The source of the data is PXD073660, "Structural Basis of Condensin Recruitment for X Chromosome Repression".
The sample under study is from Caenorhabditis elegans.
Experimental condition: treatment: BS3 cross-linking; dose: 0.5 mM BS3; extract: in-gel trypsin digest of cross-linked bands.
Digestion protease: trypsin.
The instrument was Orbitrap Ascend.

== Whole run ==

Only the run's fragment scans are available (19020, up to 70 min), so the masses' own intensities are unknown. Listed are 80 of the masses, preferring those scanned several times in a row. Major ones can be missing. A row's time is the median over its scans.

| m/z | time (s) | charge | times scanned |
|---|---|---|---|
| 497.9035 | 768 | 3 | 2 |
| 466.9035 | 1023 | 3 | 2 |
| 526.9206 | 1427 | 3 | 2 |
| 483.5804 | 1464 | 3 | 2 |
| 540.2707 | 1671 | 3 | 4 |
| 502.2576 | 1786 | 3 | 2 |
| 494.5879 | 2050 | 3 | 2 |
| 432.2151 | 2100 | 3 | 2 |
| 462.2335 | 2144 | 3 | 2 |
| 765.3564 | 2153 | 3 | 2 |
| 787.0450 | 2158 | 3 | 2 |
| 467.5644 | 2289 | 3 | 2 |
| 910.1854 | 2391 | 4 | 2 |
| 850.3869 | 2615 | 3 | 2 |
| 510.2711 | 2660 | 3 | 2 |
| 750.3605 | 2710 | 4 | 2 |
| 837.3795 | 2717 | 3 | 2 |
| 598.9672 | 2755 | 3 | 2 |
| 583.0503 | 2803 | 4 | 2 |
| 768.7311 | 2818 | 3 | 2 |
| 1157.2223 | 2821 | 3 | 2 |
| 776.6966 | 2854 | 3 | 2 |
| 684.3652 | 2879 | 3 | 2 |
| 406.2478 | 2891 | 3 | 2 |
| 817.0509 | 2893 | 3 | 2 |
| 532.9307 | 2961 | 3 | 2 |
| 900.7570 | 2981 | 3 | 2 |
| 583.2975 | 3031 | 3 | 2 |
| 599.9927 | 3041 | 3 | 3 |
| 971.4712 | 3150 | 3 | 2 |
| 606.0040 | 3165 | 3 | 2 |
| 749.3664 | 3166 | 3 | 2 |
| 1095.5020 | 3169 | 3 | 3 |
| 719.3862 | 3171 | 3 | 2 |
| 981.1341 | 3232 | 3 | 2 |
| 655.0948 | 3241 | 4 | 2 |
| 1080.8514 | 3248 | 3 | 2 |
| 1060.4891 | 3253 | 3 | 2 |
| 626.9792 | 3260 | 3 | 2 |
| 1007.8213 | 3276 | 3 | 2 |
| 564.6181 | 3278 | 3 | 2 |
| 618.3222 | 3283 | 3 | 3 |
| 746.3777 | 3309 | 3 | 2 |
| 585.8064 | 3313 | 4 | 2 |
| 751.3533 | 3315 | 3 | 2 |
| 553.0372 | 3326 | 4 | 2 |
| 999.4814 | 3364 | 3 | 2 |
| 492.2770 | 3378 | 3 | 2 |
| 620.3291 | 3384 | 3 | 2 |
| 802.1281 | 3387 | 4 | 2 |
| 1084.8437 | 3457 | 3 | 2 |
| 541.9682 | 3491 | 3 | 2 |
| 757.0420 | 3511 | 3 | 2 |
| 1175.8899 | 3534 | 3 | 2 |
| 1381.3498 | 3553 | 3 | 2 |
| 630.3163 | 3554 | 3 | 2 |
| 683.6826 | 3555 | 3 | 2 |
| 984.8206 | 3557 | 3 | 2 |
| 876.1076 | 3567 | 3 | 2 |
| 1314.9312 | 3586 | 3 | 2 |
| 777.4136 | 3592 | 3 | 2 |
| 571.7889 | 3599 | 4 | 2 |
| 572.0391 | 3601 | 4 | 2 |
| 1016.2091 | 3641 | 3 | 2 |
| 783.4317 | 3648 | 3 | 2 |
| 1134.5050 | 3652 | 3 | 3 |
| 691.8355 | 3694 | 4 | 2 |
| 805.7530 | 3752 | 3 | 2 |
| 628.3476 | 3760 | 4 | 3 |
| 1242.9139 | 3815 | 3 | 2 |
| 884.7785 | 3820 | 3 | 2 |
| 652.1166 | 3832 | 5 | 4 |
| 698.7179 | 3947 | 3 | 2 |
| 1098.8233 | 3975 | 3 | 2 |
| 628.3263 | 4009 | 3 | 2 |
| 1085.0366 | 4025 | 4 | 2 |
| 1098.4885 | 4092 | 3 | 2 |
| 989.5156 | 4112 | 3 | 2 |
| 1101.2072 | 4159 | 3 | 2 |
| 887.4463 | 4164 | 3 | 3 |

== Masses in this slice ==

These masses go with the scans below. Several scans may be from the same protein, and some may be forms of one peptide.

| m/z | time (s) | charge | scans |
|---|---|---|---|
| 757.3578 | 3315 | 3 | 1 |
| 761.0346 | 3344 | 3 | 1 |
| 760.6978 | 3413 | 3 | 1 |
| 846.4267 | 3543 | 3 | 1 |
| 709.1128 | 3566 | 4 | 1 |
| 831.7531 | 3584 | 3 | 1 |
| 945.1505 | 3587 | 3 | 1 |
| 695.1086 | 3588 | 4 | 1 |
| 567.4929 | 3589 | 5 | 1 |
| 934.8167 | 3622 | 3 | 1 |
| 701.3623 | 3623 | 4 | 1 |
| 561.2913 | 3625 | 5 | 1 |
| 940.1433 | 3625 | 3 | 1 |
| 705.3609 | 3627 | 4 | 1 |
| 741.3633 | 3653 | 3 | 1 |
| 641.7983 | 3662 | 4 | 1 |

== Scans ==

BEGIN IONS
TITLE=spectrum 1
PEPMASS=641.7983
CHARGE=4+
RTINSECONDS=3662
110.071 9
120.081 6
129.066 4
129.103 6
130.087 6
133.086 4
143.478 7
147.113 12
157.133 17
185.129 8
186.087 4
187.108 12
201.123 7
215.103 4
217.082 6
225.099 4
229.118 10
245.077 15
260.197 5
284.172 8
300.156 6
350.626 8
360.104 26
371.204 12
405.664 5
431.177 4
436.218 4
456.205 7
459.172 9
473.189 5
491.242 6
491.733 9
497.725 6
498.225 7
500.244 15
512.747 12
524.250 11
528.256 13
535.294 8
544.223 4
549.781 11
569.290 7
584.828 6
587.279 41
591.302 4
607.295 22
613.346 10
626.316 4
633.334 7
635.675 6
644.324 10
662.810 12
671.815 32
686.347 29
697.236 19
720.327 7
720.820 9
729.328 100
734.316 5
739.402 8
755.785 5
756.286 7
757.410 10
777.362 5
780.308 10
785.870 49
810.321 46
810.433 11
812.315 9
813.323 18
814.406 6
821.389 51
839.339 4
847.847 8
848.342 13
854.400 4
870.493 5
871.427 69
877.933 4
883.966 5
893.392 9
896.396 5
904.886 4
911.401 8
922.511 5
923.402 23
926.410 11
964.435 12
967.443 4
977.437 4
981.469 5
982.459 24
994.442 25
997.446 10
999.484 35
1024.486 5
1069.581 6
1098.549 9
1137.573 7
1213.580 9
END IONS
Assignment: AGLSSIDLLALDEDVQGQVSESHK plus an iron(III) ion in place of three protons (+52.911 Da), site not determined
Probability correct: 0.90
From: Zinc finger protein sdc-3 (sdc-3, P34706)
Ion assignments: imm H = 110.07, b2 = 129.07, y1-H2O = 129.10, y1-NH3 = 130.09, y1 = 147.11, int LA-CO = 157.13, int LA = 185.13, int QG = 186.09, int VS = 187.11, int LS = 201.12, int DV = 215.10, int SE = 217.08, int SH = 225.10, int LD = 229.12, int DE = 245.08, y2 = 284.17, int ALD = 300.16, int DED = 360.10, y3 = 371.20, y8^2+ = 436.22, int DEDV = 459.17, int LDED = 473.19, y9-H2O^2+ = 491.24, y9-NH3^2+ = 491.73, y4 = 500.24, y14^3+ = 524.25, y10^2+ = 549.78, y5 = 587.28, y11^2+ = 607.30, y12-H2O^2+ = 662.81, y12^2+ = 671.82, y6 = 686.35, b7 = 697.24, y13-H2O^2+ = 720.33, y13-NH3^2+ = 720.82, y13^2+ = 729.33, y14-NH3^2+ = 777.36, y14^2+ = 785.87, b8 = 810.32, y7 = 814.41, y15^2+ = 821.39, y8-NH3 = 854.40, y8 = 871.43, y16^2+ = 877.93, b9 = 923.40, y9-H2O = 981.47, y9-NH3 = 982.46, b10 = 994.44, y9 = 999.48, y10 = 1098.55, y11 = 1213.58

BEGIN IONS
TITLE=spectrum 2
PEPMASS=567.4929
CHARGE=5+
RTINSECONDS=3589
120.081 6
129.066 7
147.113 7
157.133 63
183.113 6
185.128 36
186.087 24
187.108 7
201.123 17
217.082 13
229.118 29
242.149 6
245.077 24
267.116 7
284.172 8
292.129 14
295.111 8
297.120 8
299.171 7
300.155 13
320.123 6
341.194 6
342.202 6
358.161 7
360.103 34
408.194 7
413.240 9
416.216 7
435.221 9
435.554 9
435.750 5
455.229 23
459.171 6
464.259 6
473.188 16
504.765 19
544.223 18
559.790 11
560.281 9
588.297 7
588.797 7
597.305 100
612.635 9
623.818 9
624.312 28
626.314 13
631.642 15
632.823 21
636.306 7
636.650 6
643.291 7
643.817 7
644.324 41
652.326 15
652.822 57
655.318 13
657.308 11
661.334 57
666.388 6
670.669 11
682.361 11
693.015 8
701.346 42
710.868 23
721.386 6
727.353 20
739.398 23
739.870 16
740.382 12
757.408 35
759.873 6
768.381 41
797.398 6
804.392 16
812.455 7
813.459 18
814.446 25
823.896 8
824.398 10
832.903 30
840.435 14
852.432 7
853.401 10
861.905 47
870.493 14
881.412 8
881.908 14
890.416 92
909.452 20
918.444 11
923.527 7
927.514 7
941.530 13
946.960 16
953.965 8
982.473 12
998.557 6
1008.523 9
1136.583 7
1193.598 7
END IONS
Assignment: AGLSSIDLLALDEDVQGQVSESH(cam)KHK
Probability correct: 0.20
Alternative assignments: AGLSSIDLLALDEDVQGQVSESHK(cam)HK, probability 0.20; AGLSSIDLLALDEDVQGQVSESHKH(cam)K, probability 0.20; AGLSSIDLLALDEDVQGQVSE(cam)SHKHK, probability 0.10; none of these, probability 0.30
From: Zinc finger protein sdc-3 (sdc-3, P34706), if the peptide is right
Ion assignments under the best match: b2 = 129.07, y1 = 147.11, int LA-CO = 157.13, int LS-H2O = 183.11, int LA = 185.13, int QG = 186.09, int VS = 187.11, int LS = 201.12, int SE = 217.08, int ID = 229.12, b3 = 242.15, int DE = 245.08, y2 = 284.17, int ALD = 300.16, int IDL = 342.20, int LDE = 358.16, int DED = 360.10, int DLLA = 413.24, b5 = 416.22, y7^2+ = 455.23, int DEDV = 459.17, int LDED = 473.19, y8^2+ = 504.77, y9-H2O^2+ = 559.79, y9-NH3^2+ = 560.28, y10-H2O^2+ = 588.30, y10-NH3^2+ = 588.80, y10^2+ = 597.31, b7-H2O = 626.31, y16^3+ = 631.64, b7 = 644.32, y11-H2O^2+ = 652.33, y11-NH3^2+ = 652.82, y17^3+ = 655.32, y11^2+ = 661.33, y18^3+ = 693.02, y12^2+ = 710.87, b8-H2O = 739.40, b8 = 757.41, y13-NH3^2+ = 759.87, y13^2+ = 768.38, y14-H2O^2+ = 823.90, y14-H2O^2+ M+1 = 824.40, y14^2+ = 832.90, b9 = 870.49, y15-H2O^2+ = 881.41, y15-NH3^2+ = 881.91, y15^2+ = 890.42, y7 = 909.45, b10-H2O = 923.53, b10 = 941.53, y16^2+ = 946.96, y17^2+ = 982.47, y8 = 1008.52, y9 = 1136.58, y10 = 1193.60

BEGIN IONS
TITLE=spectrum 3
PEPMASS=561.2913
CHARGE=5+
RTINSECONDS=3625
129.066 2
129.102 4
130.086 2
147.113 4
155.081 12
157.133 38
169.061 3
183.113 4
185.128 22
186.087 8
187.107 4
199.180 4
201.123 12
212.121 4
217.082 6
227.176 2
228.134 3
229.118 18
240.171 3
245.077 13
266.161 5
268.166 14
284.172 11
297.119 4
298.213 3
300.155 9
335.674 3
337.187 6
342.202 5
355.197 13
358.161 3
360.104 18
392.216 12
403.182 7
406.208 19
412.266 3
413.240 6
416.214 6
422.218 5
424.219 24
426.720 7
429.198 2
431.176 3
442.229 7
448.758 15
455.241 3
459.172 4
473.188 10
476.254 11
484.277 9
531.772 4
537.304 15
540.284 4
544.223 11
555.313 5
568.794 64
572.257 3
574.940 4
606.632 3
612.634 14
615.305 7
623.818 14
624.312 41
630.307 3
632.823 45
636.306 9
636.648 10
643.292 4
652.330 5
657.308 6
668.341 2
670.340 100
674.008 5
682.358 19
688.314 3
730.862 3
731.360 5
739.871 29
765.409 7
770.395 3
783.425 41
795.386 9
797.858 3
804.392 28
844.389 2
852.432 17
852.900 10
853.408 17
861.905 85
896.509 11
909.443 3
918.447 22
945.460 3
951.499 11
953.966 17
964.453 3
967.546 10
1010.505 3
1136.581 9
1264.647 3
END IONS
Assignment: (+26)-AGLSSIDLLALDEDVQGQVSESHKHK
Probability correct: 0.90
From: Zinc finger protein sdc-3 (sdc-3, P34706)
Ion assignments: y1-H2O = 129.10, y1-NH3 = 130.09, y1 = 147.11, b2 = 155.08, int LA-CO = 157.13, int LS-H2O = 183.11, int LA = 185.13, int QG = 186.09, int VS = 187.11, int LL-CO = 199.18, int LS = 201.12, int SE = 217.08, int LL = 227.18, int VQ = 228.13, int ID = 229.12, a3 = 240.17, int DE = 245.08, y2-H2O = 266.16, b3 = 268.17, y2 = 284.17, int LLA = 298.21, int ALD = 300.16, b4-H2O = 337.19, int IDL = 342.20, b4 = 355.20, int LDE = 358.16, int DED = 360.10, int SSID = 403.18, y3 = 412.27, int DLLA = 413.24, y11^3+ = 422.22, b5-H2O = 424.22, y7^2+ = 426.72, int ALDE = 429.20, b5 = 442.23, y12^3+ = 455.24, int DEDV = 459.17, int LDED = 473.19, y8^2+ = 476.25, y9-NH3^2+ = 531.77, b6-H2O = 537.30, y9^2+ = 540.28, b6 = 555.31, y10^2+ = 568.79, y15^3+ = 574.94, y16^3+ = 612.63, y11-H2O^2+ = 623.82, y11-NH3^2+ = 624.31, y11^2+ = 632.82, b7-H2O = 652.33, b7 = 670.34, y18^3+ = 674.01, y12^2+ = 682.36, y13-H2O^2+ = 730.86, y13-NH3^2+ = 731.36, y13^2+ = 739.87, b8 = 783.43, y14-H2O^2+ = 795.39, y14^2+ = 804.39, y7 = 852.43, y15-H2O^2+ = 852.90, y15-H2O^2+ M+1 = 853.41, y15^2+ = 861.91, b9 = 896.51, y16-H2O^2+ = 909.44, y16^2+ = 918.45, y17-NH3^2+ = 945.46, y8 = 951.50, y17^2+ = 953.97, b10 = 967.55, y18^2+ = 1010.51, y10 = 1136.58, y11 = 1264.65

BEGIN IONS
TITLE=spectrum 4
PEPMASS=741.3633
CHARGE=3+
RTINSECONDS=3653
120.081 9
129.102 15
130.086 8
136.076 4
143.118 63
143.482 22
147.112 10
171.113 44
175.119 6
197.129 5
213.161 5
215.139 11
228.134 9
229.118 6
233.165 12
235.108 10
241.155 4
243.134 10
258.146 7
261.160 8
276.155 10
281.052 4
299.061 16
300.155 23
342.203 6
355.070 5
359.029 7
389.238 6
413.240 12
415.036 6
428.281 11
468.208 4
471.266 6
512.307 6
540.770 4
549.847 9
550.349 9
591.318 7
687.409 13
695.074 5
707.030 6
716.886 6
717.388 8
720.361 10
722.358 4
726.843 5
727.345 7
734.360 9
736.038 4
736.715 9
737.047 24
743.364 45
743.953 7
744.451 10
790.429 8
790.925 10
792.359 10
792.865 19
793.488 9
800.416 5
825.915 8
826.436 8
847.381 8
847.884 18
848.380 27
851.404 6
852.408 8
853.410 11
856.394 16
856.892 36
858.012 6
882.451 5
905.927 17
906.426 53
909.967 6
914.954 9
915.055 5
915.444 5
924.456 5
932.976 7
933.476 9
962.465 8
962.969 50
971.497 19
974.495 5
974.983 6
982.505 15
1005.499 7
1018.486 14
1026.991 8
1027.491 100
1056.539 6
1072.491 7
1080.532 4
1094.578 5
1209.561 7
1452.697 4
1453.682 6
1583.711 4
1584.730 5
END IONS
Assignment: AVELVQMDEDKLMEAMIEK
Probability correct: 0.99
From: Zinc finger protein sdc-3 (sdc-3, P34706)
Ion assignments: y1-H2O = 129.10, y1-NH3 = 130.09, a2 = 143.12, y1 = 147.11, b2 = 171.11, y2-H2O = 258.15, y2 = 276.16, b3 = 300.16, int VEL = 342.20, y3 = 389.24, b4 = 413.24, b5 = 512.31, y5 = 591.32, y6 = 720.36, y14-NH3^2+ = 847.38, y7 = 851.40

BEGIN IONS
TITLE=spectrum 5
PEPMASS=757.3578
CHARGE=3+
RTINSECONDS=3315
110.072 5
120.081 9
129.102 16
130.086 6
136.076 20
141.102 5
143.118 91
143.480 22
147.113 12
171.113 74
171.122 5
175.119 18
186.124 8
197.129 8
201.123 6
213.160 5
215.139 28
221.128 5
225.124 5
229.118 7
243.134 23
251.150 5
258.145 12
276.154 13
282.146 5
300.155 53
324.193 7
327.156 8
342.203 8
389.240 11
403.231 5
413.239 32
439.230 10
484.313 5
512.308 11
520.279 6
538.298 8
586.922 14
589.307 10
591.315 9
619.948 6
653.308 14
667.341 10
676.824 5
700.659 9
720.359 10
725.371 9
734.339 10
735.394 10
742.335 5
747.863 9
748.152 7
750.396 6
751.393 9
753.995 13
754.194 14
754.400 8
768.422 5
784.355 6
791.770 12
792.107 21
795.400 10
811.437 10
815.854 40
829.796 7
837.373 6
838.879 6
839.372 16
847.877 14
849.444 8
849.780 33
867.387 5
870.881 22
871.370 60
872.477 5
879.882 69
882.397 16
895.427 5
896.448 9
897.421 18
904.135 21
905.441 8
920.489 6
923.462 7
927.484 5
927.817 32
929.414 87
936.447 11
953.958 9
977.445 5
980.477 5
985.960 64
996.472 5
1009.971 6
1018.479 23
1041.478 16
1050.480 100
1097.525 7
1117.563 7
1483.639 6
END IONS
Relative to scan 4, this peptide measures about 47.98 Da heavier. Shared peaks include that scan's b3, b4, b5, y1, y2, y3, y5 and y6.
Assignment: AVELVQM(diox)DEDKLM(ox)EAMIEK
Probability correct: 0.90
From: Zinc finger protein sdc-3 (sdc-3, P34706)
Ion assignments: y1-H2O = 129.10, y1-NH3 = 130.09, a2 = 143.12, y1 = 147.11, b2 = 171.11, int VE-CO = 201.12, int LV = 213.16, int EL-CO = 215.14, int EL-H2O = 225.12, int VE = 229.12, int EL = 243.13, y2-H2O = 258.15, y2 = 276.15, b3-H2O = 282.15, b3 = 300.16, int VEL-H2O = 324.19, int VEL = 342.20, y3 = 389.24, b4 = 413.24, a5 = 484.31, b5 = 512.31, y4 = 520.28, y5 = 591.32, y11^2+ = 676.82, y17^3+ = 700.66, y6 = 720.36, y12^2+ = 734.34, y13^2+ = 815.85, y7 = 867.39, y14-H2O^2+ = 870.88, y14-NH3^2+ = 871.37, y14^2+ = 879.88, y15-CH4SO^2+ = 897.42, y15^2+ = 929.41, y16-CH4SO^2+ = 953.96, y16-NH3^2+ = 977.45, y8 = 980.48, y16^2+ = 985.96, y17-CH4SO^2+ = 1018.48, y17-H2O^2+ = 1041.48, y17^2+ = 1050.48

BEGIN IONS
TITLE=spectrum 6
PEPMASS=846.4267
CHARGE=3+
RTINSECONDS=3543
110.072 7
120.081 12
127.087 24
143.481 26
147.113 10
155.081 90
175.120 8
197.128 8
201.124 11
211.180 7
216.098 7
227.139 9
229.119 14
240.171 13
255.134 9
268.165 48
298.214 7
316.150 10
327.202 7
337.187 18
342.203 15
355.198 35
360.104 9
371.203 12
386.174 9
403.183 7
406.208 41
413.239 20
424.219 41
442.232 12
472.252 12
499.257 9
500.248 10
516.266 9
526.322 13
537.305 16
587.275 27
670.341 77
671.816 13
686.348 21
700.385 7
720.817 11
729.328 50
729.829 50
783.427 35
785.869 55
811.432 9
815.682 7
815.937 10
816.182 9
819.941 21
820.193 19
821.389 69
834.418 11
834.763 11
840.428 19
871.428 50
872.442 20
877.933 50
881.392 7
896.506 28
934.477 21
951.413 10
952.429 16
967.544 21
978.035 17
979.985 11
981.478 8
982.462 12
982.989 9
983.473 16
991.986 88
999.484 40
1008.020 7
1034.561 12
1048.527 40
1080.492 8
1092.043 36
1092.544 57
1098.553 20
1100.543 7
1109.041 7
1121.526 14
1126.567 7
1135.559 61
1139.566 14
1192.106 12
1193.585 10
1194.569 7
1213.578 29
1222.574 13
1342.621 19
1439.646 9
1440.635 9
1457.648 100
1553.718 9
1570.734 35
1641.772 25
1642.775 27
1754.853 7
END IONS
Compared with scan 3, the neutral mass is about 265.16 Da lighter. The peaks in common include that scan's b3, b4, b5, b7, b8, b9, b10 and y1. Moved by the same mass, divided by the ion's charge: that scan's y7 to 587.28 (y5 here), y8 to 686.35 (y6 here), y10 to 871.43 (y8 here), y11 to 999.48 (y9 here), y14^2+ to 671.82 (y12^2+ here).
Assignment: (+26)-AGLSSIDLLALDEDVQGQVSESHK
Probability correct: 0.70
Alternative assignments: none of these, probability 0.30
From: Zinc finger protein sdc-3 (sdc-3, P34706), if the peptide is right
Ion assignments: imm H = 110.07, a2 = 127.09, y1 = 147.11, b2 = 155.08, int LS = 201.12, int ID = 229.12, a3 = 240.17, b3 = 268.17, int LLA = 298.21, int SID = 316.15, a4 = 327.20, b4-H2O = 337.19, int IDL = 342.20, b4 = 355.20, int DED = 360.10, y3 = 371.20, int SSID = 403.18, int DLLA = 413.24, b5-H2O = 424.22, b5 = 442.23, y4 = 500.25, b6-H2O = 537.31, y5 = 587.28, b7 = 670.34, y12^2+ = 671.82, y6 = 686.35, y13-NH3^2+ = 720.82, y13^2+ = 729.33, y13^2+ M+1 = 729.83, b8 = 783.43, y14^2+ = 785.87, y15^2+ = 821.39, p-H2O^3+ = 840.43, y8 = 871.43, y16^2+ = 877.93, b9 = 896.51, y17^2+ = 934.48, b10 = 967.54, y9-H2O = 981.48, y9-NH3 = 982.46, y18-H2O^2+ = 982.99, y18-NH3^2+ = 983.47, y18^2+ = 991.99, y9 = 999.48, y19^2+ = 1048.53, y20^2+ = 1092.04, y20^2+ M+1 = 1092.54, y10 = 1098.55, y21^2+ = 1135.56, y22^2+ = 1192.11, y11 = 1213.58, y12 = 1342.62, y13-H2O = 1439.65, y13-NH3 = 1440.64, y13 = 1457.65, y14-NH3 = 1553.72, y14 = 1570.73, y15 = 1641.77, y15 M+1 = 1642.78, y16 = 1754.85

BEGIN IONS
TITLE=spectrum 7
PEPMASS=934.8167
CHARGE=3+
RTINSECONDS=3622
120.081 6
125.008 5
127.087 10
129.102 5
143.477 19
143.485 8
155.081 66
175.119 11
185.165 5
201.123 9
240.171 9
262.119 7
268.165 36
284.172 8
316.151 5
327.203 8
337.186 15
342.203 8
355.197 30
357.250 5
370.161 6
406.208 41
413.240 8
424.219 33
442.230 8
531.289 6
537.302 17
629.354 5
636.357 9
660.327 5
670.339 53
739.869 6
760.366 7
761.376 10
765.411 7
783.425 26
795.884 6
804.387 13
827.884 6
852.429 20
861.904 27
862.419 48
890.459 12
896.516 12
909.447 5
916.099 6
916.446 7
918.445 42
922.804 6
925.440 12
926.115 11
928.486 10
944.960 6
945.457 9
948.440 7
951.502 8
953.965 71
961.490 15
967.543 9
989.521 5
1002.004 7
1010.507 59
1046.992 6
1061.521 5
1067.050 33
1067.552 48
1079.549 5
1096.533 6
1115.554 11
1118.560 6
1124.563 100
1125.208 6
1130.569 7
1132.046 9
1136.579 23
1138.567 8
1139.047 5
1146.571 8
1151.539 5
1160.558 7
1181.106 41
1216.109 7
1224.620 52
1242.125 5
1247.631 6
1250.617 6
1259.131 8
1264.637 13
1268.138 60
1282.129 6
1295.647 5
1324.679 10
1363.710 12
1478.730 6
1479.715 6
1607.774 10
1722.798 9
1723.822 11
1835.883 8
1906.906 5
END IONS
Same neutral mass as scan 3, in a different charge state and at about the same time. Shared peaks include scan 3's y10, y11, y13^2+, y14^2+, y15^2+, y16^2+, y17^2+ and y18^2+.
Assignment: (+26)-AGLSSIDLLALDEDVQGQVSESHKHK
Probability correct: 0.85
Alternative assignments: none of these, probability 0.15
From: Zinc finger protein sdc-3 (sdc-3, P34706)
Ion assignments: a2 = 127.09, y1-H2O = 129.10, b2 = 155.08, int LS = 201.12, a3 = 240.17, b3 = 268.17, y2 = 284.17, int SID = 316.15, a4 = 327.20, b4-H2O = 337.19, int IDL = 342.20, b4 = 355.20, int DLLA = 413.24, b5-H2O = 424.22, b5 = 442.23, b6-H2O = 537.30, y5 = 636.36, b7 = 670.34, y13^2+ = 739.87, b8 = 783.43, y14-NH3^2+ = 795.88, y14^2+ = 804.39, y7 = 852.43, y15^2+ = 861.90, b9 = 896.52, y16-H2O^2+ = 909.45, y16^2+ = 918.45, y17-H2O^2+ = 944.96, y17-NH3^2+ = 945.46, y8 = 951.50, y17^2+ = 953.97, b10 = 967.54, y18^2+ = 1010.51, y19^2+ = 1067.05, y19^2+ M+1 = 1067.55, y9 = 1079.55, y20-H2O^2+ = 1115.55, y10-H2O = 1118.56, y20^2+ = 1124.56, y10 = 1136.58, y21^2+ = 1181.11, y22-NH3^2+ = 1216.11, y22^2+ = 1224.62, y23-H2O^2+ = 1259.13, y11 = 1264.64, y23^2+ = 1268.14, y12 = 1363.71, y13 = 1478.73, y14 = 1607.77, y15 = 1722.80, y16 = 1835.88

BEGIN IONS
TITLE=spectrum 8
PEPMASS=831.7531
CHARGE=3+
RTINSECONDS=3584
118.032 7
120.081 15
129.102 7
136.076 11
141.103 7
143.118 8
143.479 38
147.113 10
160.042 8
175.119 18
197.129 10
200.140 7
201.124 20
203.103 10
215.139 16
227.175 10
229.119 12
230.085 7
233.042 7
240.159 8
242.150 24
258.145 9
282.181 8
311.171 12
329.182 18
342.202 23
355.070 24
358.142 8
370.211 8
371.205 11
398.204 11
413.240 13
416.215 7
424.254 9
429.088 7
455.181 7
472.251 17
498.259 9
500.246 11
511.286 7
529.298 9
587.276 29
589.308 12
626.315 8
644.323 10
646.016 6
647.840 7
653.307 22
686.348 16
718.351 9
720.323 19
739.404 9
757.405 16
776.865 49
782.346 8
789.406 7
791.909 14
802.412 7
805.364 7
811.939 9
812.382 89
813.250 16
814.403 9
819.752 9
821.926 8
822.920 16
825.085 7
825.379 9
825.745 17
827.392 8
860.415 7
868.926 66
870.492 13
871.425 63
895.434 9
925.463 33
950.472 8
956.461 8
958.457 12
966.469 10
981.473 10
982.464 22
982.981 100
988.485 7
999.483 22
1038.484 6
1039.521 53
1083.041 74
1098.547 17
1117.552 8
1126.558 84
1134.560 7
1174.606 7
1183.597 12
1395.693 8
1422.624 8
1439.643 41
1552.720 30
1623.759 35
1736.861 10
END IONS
Assignment: AGLSSIDLLALD(-h2o)EDVQGQVSESHK
Probability correct: 0.30
Alternative assignments: AGLSSIDLLALDED(-h2o)VQGQVSESHK, probability 0.30; AGLSSIDLLALDE(-h2o)DVQGQVSESHK, probability 0.25
From: Zinc finger protein sdc-3 (sdc-3, P34706)
Ion assignments under the best match: y1-H2O = 129.10, y1 = 147.11, int LS = 201.12, int LL = 227.18, int ID = 229.12, b3 = 242.15, int GLS = 258.15, b4-H2O = 311.17, b4 = 329.18, int IDL = 342.20, y3 = 371.21, b5-H2O = 398.20, int DLLA = 413.24, b5 = 416.22, int LD(-h2o)ED = 455.18, y4 = 500.25, b6-H2O = 511.29, b6 = 529.30, y5 = 587.28, b7-H2O = 626.32, b7 = 644.32, y6 = 686.35, y13^2+ = 720.32, b8-H2O = 739.40, b8 = 757.41, y14^2+ = 776.87, y15^2+ = 812.38, y7 = 814.40, p-H2O^3+ = 825.75, y16-NH3^2+ = 860.42, y16^2+ = 868.93, b9 = 870.49, y8 = 871.43, y17^2+ = 925.46, y9-H2O = 981.47, y9-NH3 = 982.46, y18^2+ = 982.98, y9 = 999.48, y19^2+ = 1039.52, y20^2+ = 1083.04, y10 = 1098.55, y21-H2O^2+ = 1117.55, y21^2+ = 1126.56, b14 = 1395.69, y13-NH3 = 1422.62, y13 = 1439.64, y14 = 1552.72, y15 = 1623.76, y16 = 1736.86

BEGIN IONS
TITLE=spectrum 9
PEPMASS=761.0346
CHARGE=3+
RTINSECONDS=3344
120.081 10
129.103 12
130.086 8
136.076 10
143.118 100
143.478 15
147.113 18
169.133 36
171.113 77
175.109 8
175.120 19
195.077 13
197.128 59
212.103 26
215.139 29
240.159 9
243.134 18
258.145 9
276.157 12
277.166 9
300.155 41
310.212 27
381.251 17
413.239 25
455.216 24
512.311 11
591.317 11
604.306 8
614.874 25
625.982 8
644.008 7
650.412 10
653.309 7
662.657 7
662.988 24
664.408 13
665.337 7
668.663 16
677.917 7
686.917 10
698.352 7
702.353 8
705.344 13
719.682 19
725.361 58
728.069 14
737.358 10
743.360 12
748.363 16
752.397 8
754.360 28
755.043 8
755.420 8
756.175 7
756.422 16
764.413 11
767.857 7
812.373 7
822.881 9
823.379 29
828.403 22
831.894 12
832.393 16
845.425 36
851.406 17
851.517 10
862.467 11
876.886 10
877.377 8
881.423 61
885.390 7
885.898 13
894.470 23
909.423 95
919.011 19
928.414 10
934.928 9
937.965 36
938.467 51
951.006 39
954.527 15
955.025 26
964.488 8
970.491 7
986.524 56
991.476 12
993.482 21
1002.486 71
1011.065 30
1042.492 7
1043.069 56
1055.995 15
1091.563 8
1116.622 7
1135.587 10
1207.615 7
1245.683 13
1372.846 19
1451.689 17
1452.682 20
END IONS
Assignment: unassigned

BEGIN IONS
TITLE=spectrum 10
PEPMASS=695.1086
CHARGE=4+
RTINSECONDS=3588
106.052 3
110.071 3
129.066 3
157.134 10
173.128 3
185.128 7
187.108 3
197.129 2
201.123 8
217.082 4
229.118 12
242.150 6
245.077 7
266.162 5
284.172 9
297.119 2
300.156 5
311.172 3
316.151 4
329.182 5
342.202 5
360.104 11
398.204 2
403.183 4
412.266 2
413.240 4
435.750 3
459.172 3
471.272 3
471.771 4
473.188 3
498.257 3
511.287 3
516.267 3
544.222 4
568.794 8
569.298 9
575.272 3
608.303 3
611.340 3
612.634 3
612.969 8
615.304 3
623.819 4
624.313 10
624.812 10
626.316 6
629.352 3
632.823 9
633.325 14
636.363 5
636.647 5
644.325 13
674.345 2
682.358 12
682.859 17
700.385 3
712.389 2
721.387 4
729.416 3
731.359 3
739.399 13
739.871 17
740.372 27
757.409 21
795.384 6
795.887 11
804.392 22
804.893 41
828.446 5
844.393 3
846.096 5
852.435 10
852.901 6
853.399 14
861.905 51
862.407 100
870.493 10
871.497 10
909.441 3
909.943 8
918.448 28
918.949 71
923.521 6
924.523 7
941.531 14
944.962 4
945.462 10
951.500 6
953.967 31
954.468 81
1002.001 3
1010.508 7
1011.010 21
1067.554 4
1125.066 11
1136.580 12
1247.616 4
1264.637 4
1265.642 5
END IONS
Compared with scan 3, this peptide measures about 25.01 Da lighter. Recurring here: that scan's y2, y3, y7, y8, y10 and y10^2+.
Assignment: AGLSSIDLLALDEDVQ(deam)GQVSESHKHK
Probability correct: 0.80
Alternative assignments: none of these, probability 0.20
From: Zinc finger protein sdc-3 (sdc-3, P34706), if the peptide is right
Ion assignments: imm H = 110.07, b2 = 129.07, int LA-CO = 157.13, int LS-CO = 173.13, int LA = 185.13, int VS = 187.11, int LS = 201.12, int SE = 217.08, int ID = 229.12, b3 = 242.15, int DE = 245.08, y2-H2O = 266.16, y2 = 284.17, int ALD = 300.16, b4-H2O = 311.17, int SID = 316.15, b4 = 329.18, int IDL = 342.20, int DED = 360.10, b5-H2O = 398.20, int SSID = 403.18, y3 = 412.27, int DLLA = 413.24, b6-H2O = 511.29, y10^2+ = 568.79, y10^2+ M+1 = 569.30, y15^3+ = 575.27, y16^3+ = 612.97, y11-H2O^2+ = 624.31, y11-NH3^2+ = 624.81, b7-H2O = 626.32, y11^2+ = 633.33, y5 = 636.36, y17^3+ = 636.65, b7 = 644.33, y18^3+ = 674.35, y12^2+ = 682.86, a8 = 729.42, y13-H2O^2+ = 731.36, b8-H2O = 739.40, y13^2+ = 740.37, b8 = 757.41, y14-H2O^2+ = 795.89, y14^2+ = 804.89, y23^3+ = 846.10, y7 = 852.44, y15-H2O^2+ = 853.40, y15^2+ = 862.41, b9 = 870.49, b9 M+1 = 871.50, y16-H2O^2+ = 909.94, y16^2+ = 918.95, b10-H2O = 923.52, b10-H2O M+1 = 924.52, b10 = 941.53, y17-H2O^2+ = 945.46, y8 = 951.50, y17^2+ = 954.47, y18-H2O^2+ = 1002.00, y18^2+ = 1011.01, y19^2+ = 1067.55, y20^2+ = 1125.07, y10 = 1136.58, b24^2+ = 1247.62, y11 = 1265.64

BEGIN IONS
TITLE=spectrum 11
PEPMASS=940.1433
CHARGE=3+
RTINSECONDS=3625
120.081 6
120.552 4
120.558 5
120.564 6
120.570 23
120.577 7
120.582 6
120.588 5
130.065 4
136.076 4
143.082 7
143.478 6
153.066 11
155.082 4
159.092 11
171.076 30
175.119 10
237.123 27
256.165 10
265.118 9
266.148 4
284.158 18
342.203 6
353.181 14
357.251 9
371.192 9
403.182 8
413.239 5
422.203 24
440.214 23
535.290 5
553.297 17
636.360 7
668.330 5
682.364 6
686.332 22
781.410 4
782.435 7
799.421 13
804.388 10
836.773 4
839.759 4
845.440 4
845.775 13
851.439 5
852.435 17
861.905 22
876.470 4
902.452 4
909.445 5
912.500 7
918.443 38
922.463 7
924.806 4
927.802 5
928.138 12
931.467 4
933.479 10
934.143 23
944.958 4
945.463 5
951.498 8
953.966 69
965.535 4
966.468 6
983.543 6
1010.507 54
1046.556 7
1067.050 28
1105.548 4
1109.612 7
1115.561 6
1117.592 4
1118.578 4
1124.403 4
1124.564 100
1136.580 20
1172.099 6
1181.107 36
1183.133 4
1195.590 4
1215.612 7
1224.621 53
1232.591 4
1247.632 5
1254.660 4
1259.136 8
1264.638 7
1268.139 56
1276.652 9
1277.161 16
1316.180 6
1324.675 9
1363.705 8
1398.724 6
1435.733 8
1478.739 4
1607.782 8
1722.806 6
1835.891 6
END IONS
Against scan 7, the neutral mass is about 15.98 Da heavier. The peaks in common include scan 7's y16, y16^2+, y17^2+, y18^2+, y19^2+, y20^2+, y21^2+ and y22^2+. Shifted by that mass: scan 7's b7 to 686.33, b8 to 799.42, b9 to 912.50, b10 to 983.54.
Assignment: (ac)-AGLSSIDLLALDEDVQGQVSESHKHK
Probability correct: 0.80
Alternative assignments: none of these, probability 0.20
From: Zinc finger protein sdc-3 (sdc-3, P34706), if the peptide is right
Ion assignments: a2 = 143.08, b2-H2O = 153.07, b2 = 171.08, a3 = 256.17, b3-H2O = 266.15, b3 = 284.16, int IDL = 342.20, b4-H2O = 353.18, b4 = 371.19, int SSID = 403.18, int DLLA = 413.24, b5-H2O = 440.21, b6-H2O = 553.30, y5 = 636.36, b7-H2O = 668.33, y12^2+ = 682.36, b7 = 686.33, b8-H2O = 781.41, b8 = 799.42, y14^2+ = 804.39, y7 = 852.44, y15^2+ = 861.91, y16-H2O^2+ = 909.45, b9 = 912.50, y16^2+ = 918.44, y8-H2O = 933.48, p-H2O^3+ = 934.14, y17-H2O^2+ = 944.96, y17-NH3^2+ = 945.46, y8 = 951.50, y17^2+ = 953.97, b10-H2O = 965.54, b10 = 983.54, y18^2+ = 1010.51, y19^2+ = 1067.05, y20-H2O^2+ = 1115.56, y10-H2O = 1118.58, y20^2+ = 1124.56, y10 = 1136.58, y21-H2O^2+ = 1172.10, y21^2+ = 1181.11, y22-H2O^2+ = 1215.61, y22^2+ = 1224.62, b24-H2O^2+ = 1259.14, y11 = 1264.64, b24^2+ = 1268.14, y24-NH3^2+ = 1316.18, y24^2+ = 1324.68, y12 = 1363.71, y13 = 1478.74, y14 = 1607.78, y15 = 1722.81, y16 = 1835.89

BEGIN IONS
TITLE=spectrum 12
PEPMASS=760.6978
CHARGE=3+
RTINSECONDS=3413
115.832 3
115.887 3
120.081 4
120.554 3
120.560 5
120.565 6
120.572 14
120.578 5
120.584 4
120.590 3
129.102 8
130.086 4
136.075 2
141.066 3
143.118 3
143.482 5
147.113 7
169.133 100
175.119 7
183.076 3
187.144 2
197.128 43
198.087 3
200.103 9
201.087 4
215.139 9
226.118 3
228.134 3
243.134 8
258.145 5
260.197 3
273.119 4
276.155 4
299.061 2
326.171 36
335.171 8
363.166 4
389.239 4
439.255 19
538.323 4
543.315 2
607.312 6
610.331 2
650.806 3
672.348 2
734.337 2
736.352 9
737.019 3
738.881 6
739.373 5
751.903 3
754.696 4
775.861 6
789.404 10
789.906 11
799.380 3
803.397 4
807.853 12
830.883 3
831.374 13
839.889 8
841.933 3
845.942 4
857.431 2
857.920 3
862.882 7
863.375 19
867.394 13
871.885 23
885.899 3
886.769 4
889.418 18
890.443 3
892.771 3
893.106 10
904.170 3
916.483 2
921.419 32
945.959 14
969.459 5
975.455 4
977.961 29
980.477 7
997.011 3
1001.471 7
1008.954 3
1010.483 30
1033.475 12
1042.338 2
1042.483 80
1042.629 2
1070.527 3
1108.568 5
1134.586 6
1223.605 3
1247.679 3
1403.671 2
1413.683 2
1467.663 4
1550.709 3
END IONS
Assignment: (ac)-AVELVQMDEDKLMEAM(ox)IEK
Probability correct: 0.35
Alternative assignments: none of these, probability 0.65
From: Zinc finger protein sdc-3 (sdc-3, P34706), if the peptide is right
Ion assignments: y1-H2O = 129.10, y1-NH3 = 130.09, y1 = 147.11, y2-H2O = 258.15, y2 = 276.16, y3 = 389.24, y5-CH4SO = 543.32, y5 = 607.31, b11^2+ = 650.81, y12^2+ = 734.34, y6 = 736.35, p-H2O^3+ = 754.70, y7-CH4SO = 803.40, y7 = 867.39, y8-CH4SO = 916.48, y8 = 980.48, y9 = 1108.57, y10 = 1223.61, y12-CH4SO = 1403.67, b12 = 1413.68, y12 = 1467.66

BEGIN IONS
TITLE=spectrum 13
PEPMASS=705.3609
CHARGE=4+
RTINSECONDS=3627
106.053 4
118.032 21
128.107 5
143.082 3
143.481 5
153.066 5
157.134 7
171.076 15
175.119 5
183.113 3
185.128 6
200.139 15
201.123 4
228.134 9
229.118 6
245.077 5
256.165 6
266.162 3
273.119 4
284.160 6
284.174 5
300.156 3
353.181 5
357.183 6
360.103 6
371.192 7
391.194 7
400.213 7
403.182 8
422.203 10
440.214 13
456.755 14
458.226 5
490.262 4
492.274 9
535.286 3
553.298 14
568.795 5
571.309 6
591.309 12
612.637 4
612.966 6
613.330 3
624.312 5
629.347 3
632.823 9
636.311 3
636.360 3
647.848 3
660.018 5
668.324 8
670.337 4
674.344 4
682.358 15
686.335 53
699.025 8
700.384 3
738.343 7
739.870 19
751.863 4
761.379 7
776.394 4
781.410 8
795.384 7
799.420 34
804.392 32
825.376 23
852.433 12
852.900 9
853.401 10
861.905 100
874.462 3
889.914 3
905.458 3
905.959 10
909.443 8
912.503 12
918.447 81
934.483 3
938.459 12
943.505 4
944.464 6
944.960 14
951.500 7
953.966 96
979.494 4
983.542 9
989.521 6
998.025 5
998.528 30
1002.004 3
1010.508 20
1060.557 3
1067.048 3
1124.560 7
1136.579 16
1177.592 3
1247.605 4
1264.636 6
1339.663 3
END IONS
Compared with scan 7, this peptide measures about 15.99 Da heavier. Shared peaks include that scan's y13^2+, y14^2+, y15^2+, y16^2+, y17^2+, y18^2+, y19^2+ and y20^2+. Shifted by that mass: scan 7's b3 to 284.16, b4 to 371.19, b5 to 458.23, b7 to 686.34, b8 to 799.42.
Assignment: (ac)-AGLSSIDLLALDEDVQGQVSESHKHK
Probability correct: 0.85
Alternative assignments: none of these, probability 0.15
From: Zinc finger protein sdc-3 (sdc-3, P34706)
Ion assignments: a2 = 143.08, b2-H2O = 153.07, int LA-CO = 157.13, b2 = 171.08, int LS-H2O = 183.11, int LA = 185.13, int VQ-CO = 200.14, int LS = 201.12, int VQ = 228.13, int ID = 229.12, int DE = 245.08, a3 = 256.17, y2-H2O = 266.16, b3 = 284.16, y2 = 284.17, int ALD = 300.16, b4-H2O = 353.18, int DED = 360.10, b4 = 371.19, int SSID = 403.18, b5-H2O = 440.21, b5 = 458.23, b6-H2O = 553.30, y10^2+ = 568.80, b6 = 571.31, y16^3+ = 612.64, y16^3+ M+1 = 612.97, y11-NH3^2+ = 624.31, y11^2+ = 632.82, y17^3+ = 636.31, y5 = 636.36, b7-H2O = 668.32, y12^2+ = 682.36, b7 = 686.34, y13^2+ = 739.87, b8-H2O = 781.41, y14-H2O^2+ = 795.38, b8 = 799.42, y14^2+ = 804.39, y7 = 852.43, y15-H2O^2+ = 852.90, y15-H2O^2+ M+1 = 853.40, y15^2+ = 861.91, y16-H2O^2+ = 909.44, b9 = 912.50, y16^2+ = 918.45, y17-H2O^2+ = 944.96, y8 = 951.50, y17^2+ = 953.97, b10 = 983.54, y18^2+ = 1010.51, y19^2+ = 1067.05, y20^2+ = 1124.56, y10 = 1136.58, y11-NH3 = 1247.61, y11 = 1264.64

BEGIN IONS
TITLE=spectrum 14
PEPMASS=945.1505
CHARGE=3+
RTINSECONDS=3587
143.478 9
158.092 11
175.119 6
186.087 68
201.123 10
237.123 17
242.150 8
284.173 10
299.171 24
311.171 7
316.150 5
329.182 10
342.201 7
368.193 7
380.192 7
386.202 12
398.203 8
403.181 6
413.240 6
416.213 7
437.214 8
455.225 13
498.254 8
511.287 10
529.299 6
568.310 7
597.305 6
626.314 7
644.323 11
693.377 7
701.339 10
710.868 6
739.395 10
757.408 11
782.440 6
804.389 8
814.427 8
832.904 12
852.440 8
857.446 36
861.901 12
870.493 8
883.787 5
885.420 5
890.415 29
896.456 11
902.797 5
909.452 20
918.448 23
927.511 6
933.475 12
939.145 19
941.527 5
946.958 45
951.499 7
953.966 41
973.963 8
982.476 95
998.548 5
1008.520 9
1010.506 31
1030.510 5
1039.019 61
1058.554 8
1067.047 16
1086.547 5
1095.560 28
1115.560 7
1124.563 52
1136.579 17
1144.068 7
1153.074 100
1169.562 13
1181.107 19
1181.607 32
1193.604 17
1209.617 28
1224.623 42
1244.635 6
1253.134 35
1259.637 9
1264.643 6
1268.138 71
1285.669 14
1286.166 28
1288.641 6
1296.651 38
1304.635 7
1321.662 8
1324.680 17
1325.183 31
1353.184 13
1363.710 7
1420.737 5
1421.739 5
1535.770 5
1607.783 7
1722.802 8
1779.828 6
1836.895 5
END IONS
Assignment: AGLSSIDLLALDEDVQGQVSESH(cam)KHK
Probability correct: 0.35
Alternative assignments: AGLSSIDLLALDEDVQGQVSESHK(cam)HK, probability 0.35; none of these, probability 0.30
From: Zinc finger protein sdc-3 (sdc-3, P34706), if the peptide is right
Ion assignments under the best match: int QG-CO = 158.09, int QG = 186.09, int LS = 201.12, b3 = 242.15, y2 = 284.17, b4-H2O = 311.17, int SID = 316.15, b4 = 329.18, int IDL = 342.20, b5-H2O = 398.20, int SSID = 403.18, int DLLA = 413.24, b5 = 416.21, y7^2+ = 455.23, b6-H2O = 511.29, b6 = 529.30, y10^2+ = 597.31, b7-H2O = 626.31, b7 = 644.32, y5 = 693.38, y12^2+ = 710.87, b8-H2O = 739.40, b8 = 757.41, y14^2+ = 832.90, b9 = 870.49, y15^2+ = 890.42, y7 = 909.45, p-H2O^3+ = 939.15, b10 = 941.53, y16^2+ = 946.96, y17-NH3^2+ = 973.96, y17^2+ = 982.48, y8 = 1008.52, y18-NH3^2+ = 1030.51, y18^2+ = 1039.02, y19-H2O^2+ = 1086.55, y19^2+ = 1095.56, y9 = 1136.58, y20-H2O^2+ = 1144.07, y20^2+ = 1153.07, y10 = 1193.60, y21^2+ = 1209.62, y22^2+ = 1253.13, y23^2+ = 1296.65, y11-NH3 = 1304.64, y11 = 1321.66, y24^2+ = 1353.18, y12 = 1420.74, y12 M+1 = 1421.74, y13 = 1535.77, y15 = 1779.83

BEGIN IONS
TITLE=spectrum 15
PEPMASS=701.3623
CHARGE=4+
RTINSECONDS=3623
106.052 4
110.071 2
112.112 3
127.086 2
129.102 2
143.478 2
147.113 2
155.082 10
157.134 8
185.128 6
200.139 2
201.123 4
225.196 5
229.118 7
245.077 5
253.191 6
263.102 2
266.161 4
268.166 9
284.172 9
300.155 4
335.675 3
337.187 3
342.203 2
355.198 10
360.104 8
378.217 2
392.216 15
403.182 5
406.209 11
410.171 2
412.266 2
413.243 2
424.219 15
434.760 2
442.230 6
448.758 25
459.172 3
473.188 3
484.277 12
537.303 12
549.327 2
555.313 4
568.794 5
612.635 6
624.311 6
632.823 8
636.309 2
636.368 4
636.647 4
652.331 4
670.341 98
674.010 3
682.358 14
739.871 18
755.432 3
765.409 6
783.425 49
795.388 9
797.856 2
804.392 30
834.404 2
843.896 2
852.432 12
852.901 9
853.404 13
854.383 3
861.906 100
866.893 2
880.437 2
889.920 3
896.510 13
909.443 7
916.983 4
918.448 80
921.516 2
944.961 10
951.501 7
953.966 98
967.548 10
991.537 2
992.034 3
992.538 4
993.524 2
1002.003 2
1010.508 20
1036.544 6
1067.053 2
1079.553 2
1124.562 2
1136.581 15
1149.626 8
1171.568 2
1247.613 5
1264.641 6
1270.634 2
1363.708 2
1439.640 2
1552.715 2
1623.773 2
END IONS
The same neutral mass as scan 3, at another charge and at about the same time. Recurring here: that scan's y13^2+, y14^2+, y15^2+, y16^2+, y16^3+, y17^2+, y18^2+ and y18^3+.
Assignment: (+26)-AGLSSIDLLALDEDVQGQVSESHKHK
Probability correct: 0.85
Alternative assignments: none of these, probability 0.15
From: Zinc finger protein sdc-3 (sdc-3, P34706)
Ion assignments: imm H = 110.07, a2 = 127.09, y1-H2O = 129.10, y1 = 147.11, b2 = 155.08, int LA-CO = 157.13, int LA = 185.13, int LS = 201.12, int ID = 229.12, int DE = 245.08, y2-H2O = 266.16, b3 = 268.17, y2 = 284.17, int ALD = 300.16, b4-H2O = 337.19, int IDL = 342.20, b4 = 355.20, int DED = 360.10, int SSID = 403.18, y3 = 412.27, int DLLA = 413.24, b5-H2O = 424.22, b5 = 442.23, int DEDV = 459.17, int LDED = 473.19, b6-H2O = 537.30, y4 = 549.33, b6 = 555.31, y10^2+ = 568.79, y16^3+ = 612.64, y11-NH3^2+ = 624.31, y11^2+ = 632.82, y17^3+ = 636.31, y17^3+ M+1 = 636.65, b7-H2O = 652.33, b7 = 670.34, y18^3+ = 674.01, y12^2+ = 682.36, y13^2+ = 739.87, a8 = 755.43, b8 = 783.43, y14-H2O^2+ = 795.39, y14^2+ = 804.39, y7 = 852.43, y15-H2O^2+ = 852.90, y15-H2O^2+ M+1 = 853.40, y15^2+ = 861.91, b9 = 896.51, y16-H2O^2+ = 909.44, y16^2+ = 918.45, y17-H2O^2+ = 944.96, y8 = 951.50, y17^2+ = 953.97, b10 = 967.55, y18-NH3^2+ = 1002.00, y18^2+ = 1010.51, y19^2+ = 1067.05, y9 = 1079.55, y20^2+ = 1124.56, y10 = 1136.58, y11-NH3 = 1247.61, y11 = 1264.64, y12 = 1363.71

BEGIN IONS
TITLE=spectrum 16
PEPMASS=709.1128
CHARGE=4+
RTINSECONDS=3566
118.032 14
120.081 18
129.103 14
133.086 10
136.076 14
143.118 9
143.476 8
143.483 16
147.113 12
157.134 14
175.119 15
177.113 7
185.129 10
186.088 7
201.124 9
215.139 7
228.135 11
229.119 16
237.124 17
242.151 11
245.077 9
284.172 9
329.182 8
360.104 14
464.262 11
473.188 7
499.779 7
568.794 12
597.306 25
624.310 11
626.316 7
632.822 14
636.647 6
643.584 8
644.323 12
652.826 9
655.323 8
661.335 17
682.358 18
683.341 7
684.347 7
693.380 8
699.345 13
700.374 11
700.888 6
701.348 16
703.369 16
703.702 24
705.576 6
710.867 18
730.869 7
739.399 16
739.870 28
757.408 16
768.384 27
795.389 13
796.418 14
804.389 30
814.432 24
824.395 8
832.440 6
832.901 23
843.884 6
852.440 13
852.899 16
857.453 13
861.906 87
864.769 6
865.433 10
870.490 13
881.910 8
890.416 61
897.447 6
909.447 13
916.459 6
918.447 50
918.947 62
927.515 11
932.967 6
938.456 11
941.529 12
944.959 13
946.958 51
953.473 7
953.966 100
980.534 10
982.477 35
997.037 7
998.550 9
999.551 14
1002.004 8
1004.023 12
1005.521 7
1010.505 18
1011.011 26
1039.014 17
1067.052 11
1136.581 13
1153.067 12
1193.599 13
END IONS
Assignment: unassigned

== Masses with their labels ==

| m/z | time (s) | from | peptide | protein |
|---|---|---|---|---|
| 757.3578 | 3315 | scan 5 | AVELVQM(diox)DEDKLM(ox)EAMIEK | sdc-3 |
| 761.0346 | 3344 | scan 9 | unassigned | - |
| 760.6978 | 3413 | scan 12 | (ac)-AVELVQMDEDKLMEAM(ox)IEK (only a guess) | sdc-3, if the peptide is right |
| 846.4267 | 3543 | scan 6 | (+26)-AGLSSIDLLALDEDVQGQVSESHK (uncertain) | sdc-3, if the peptide is right |
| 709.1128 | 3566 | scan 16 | unassigned | - |
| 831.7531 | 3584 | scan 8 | AGLSSIDLLALD(-h2o)EDVQGQVSESHK (site uncertain) | sdc-3 |
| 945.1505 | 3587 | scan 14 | AGLSSIDLLALDEDVQGQVSESH(cam)KHK (only a guess) | sdc-3, if the peptide is right |
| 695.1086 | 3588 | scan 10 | AGLSSIDLLALDEDVQ(deam)GQVSESHKHK (uncertain) | sdc-3, if the peptide is right |
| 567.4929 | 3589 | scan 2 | AGLSSIDLLALDEDVQGQVSESH(cam)KHK (only a guess) | sdc-3, if the peptide is right |
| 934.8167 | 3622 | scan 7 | (+26)-AGLSSIDLLALDEDVQGQVSESHKHK | sdc-3 |
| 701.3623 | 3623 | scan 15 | (+26)-AGLSSIDLLALDEDVQGQVSESHKHK | sdc-3 |
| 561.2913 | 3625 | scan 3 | (+26)-AGLSSIDLLALDEDVQGQVSESHKHK | sdc-3 |
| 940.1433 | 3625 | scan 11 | (ac)-AGLSSIDLLALDEDVQGQVSESHKHK (uncertain) | sdc-3, if the peptide is right |
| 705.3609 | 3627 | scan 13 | (ac)-AGLSSIDLLALDEDVQGQVSESHKHK | sdc-3 |
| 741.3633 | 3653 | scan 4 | AVELVQMDEDKLMEAMIEK | sdc-3 |
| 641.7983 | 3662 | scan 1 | AGLSSIDLLALDEDVQGQVSESHK with an iron(III) ion in place of three protons (+52.911 Da); the site is not settled | sdc-3 |

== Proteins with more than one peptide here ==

- Scans 1, 3, 4, 5, 7, 8, 13 and 15: 3 peptides of Zinc finger protein sdc-3 (sdc-3, P34706). These scans cover residues 2035-2079 of its 2150 residues. Scans 2, 6, 10, 11, 12 and 14 may belong here too.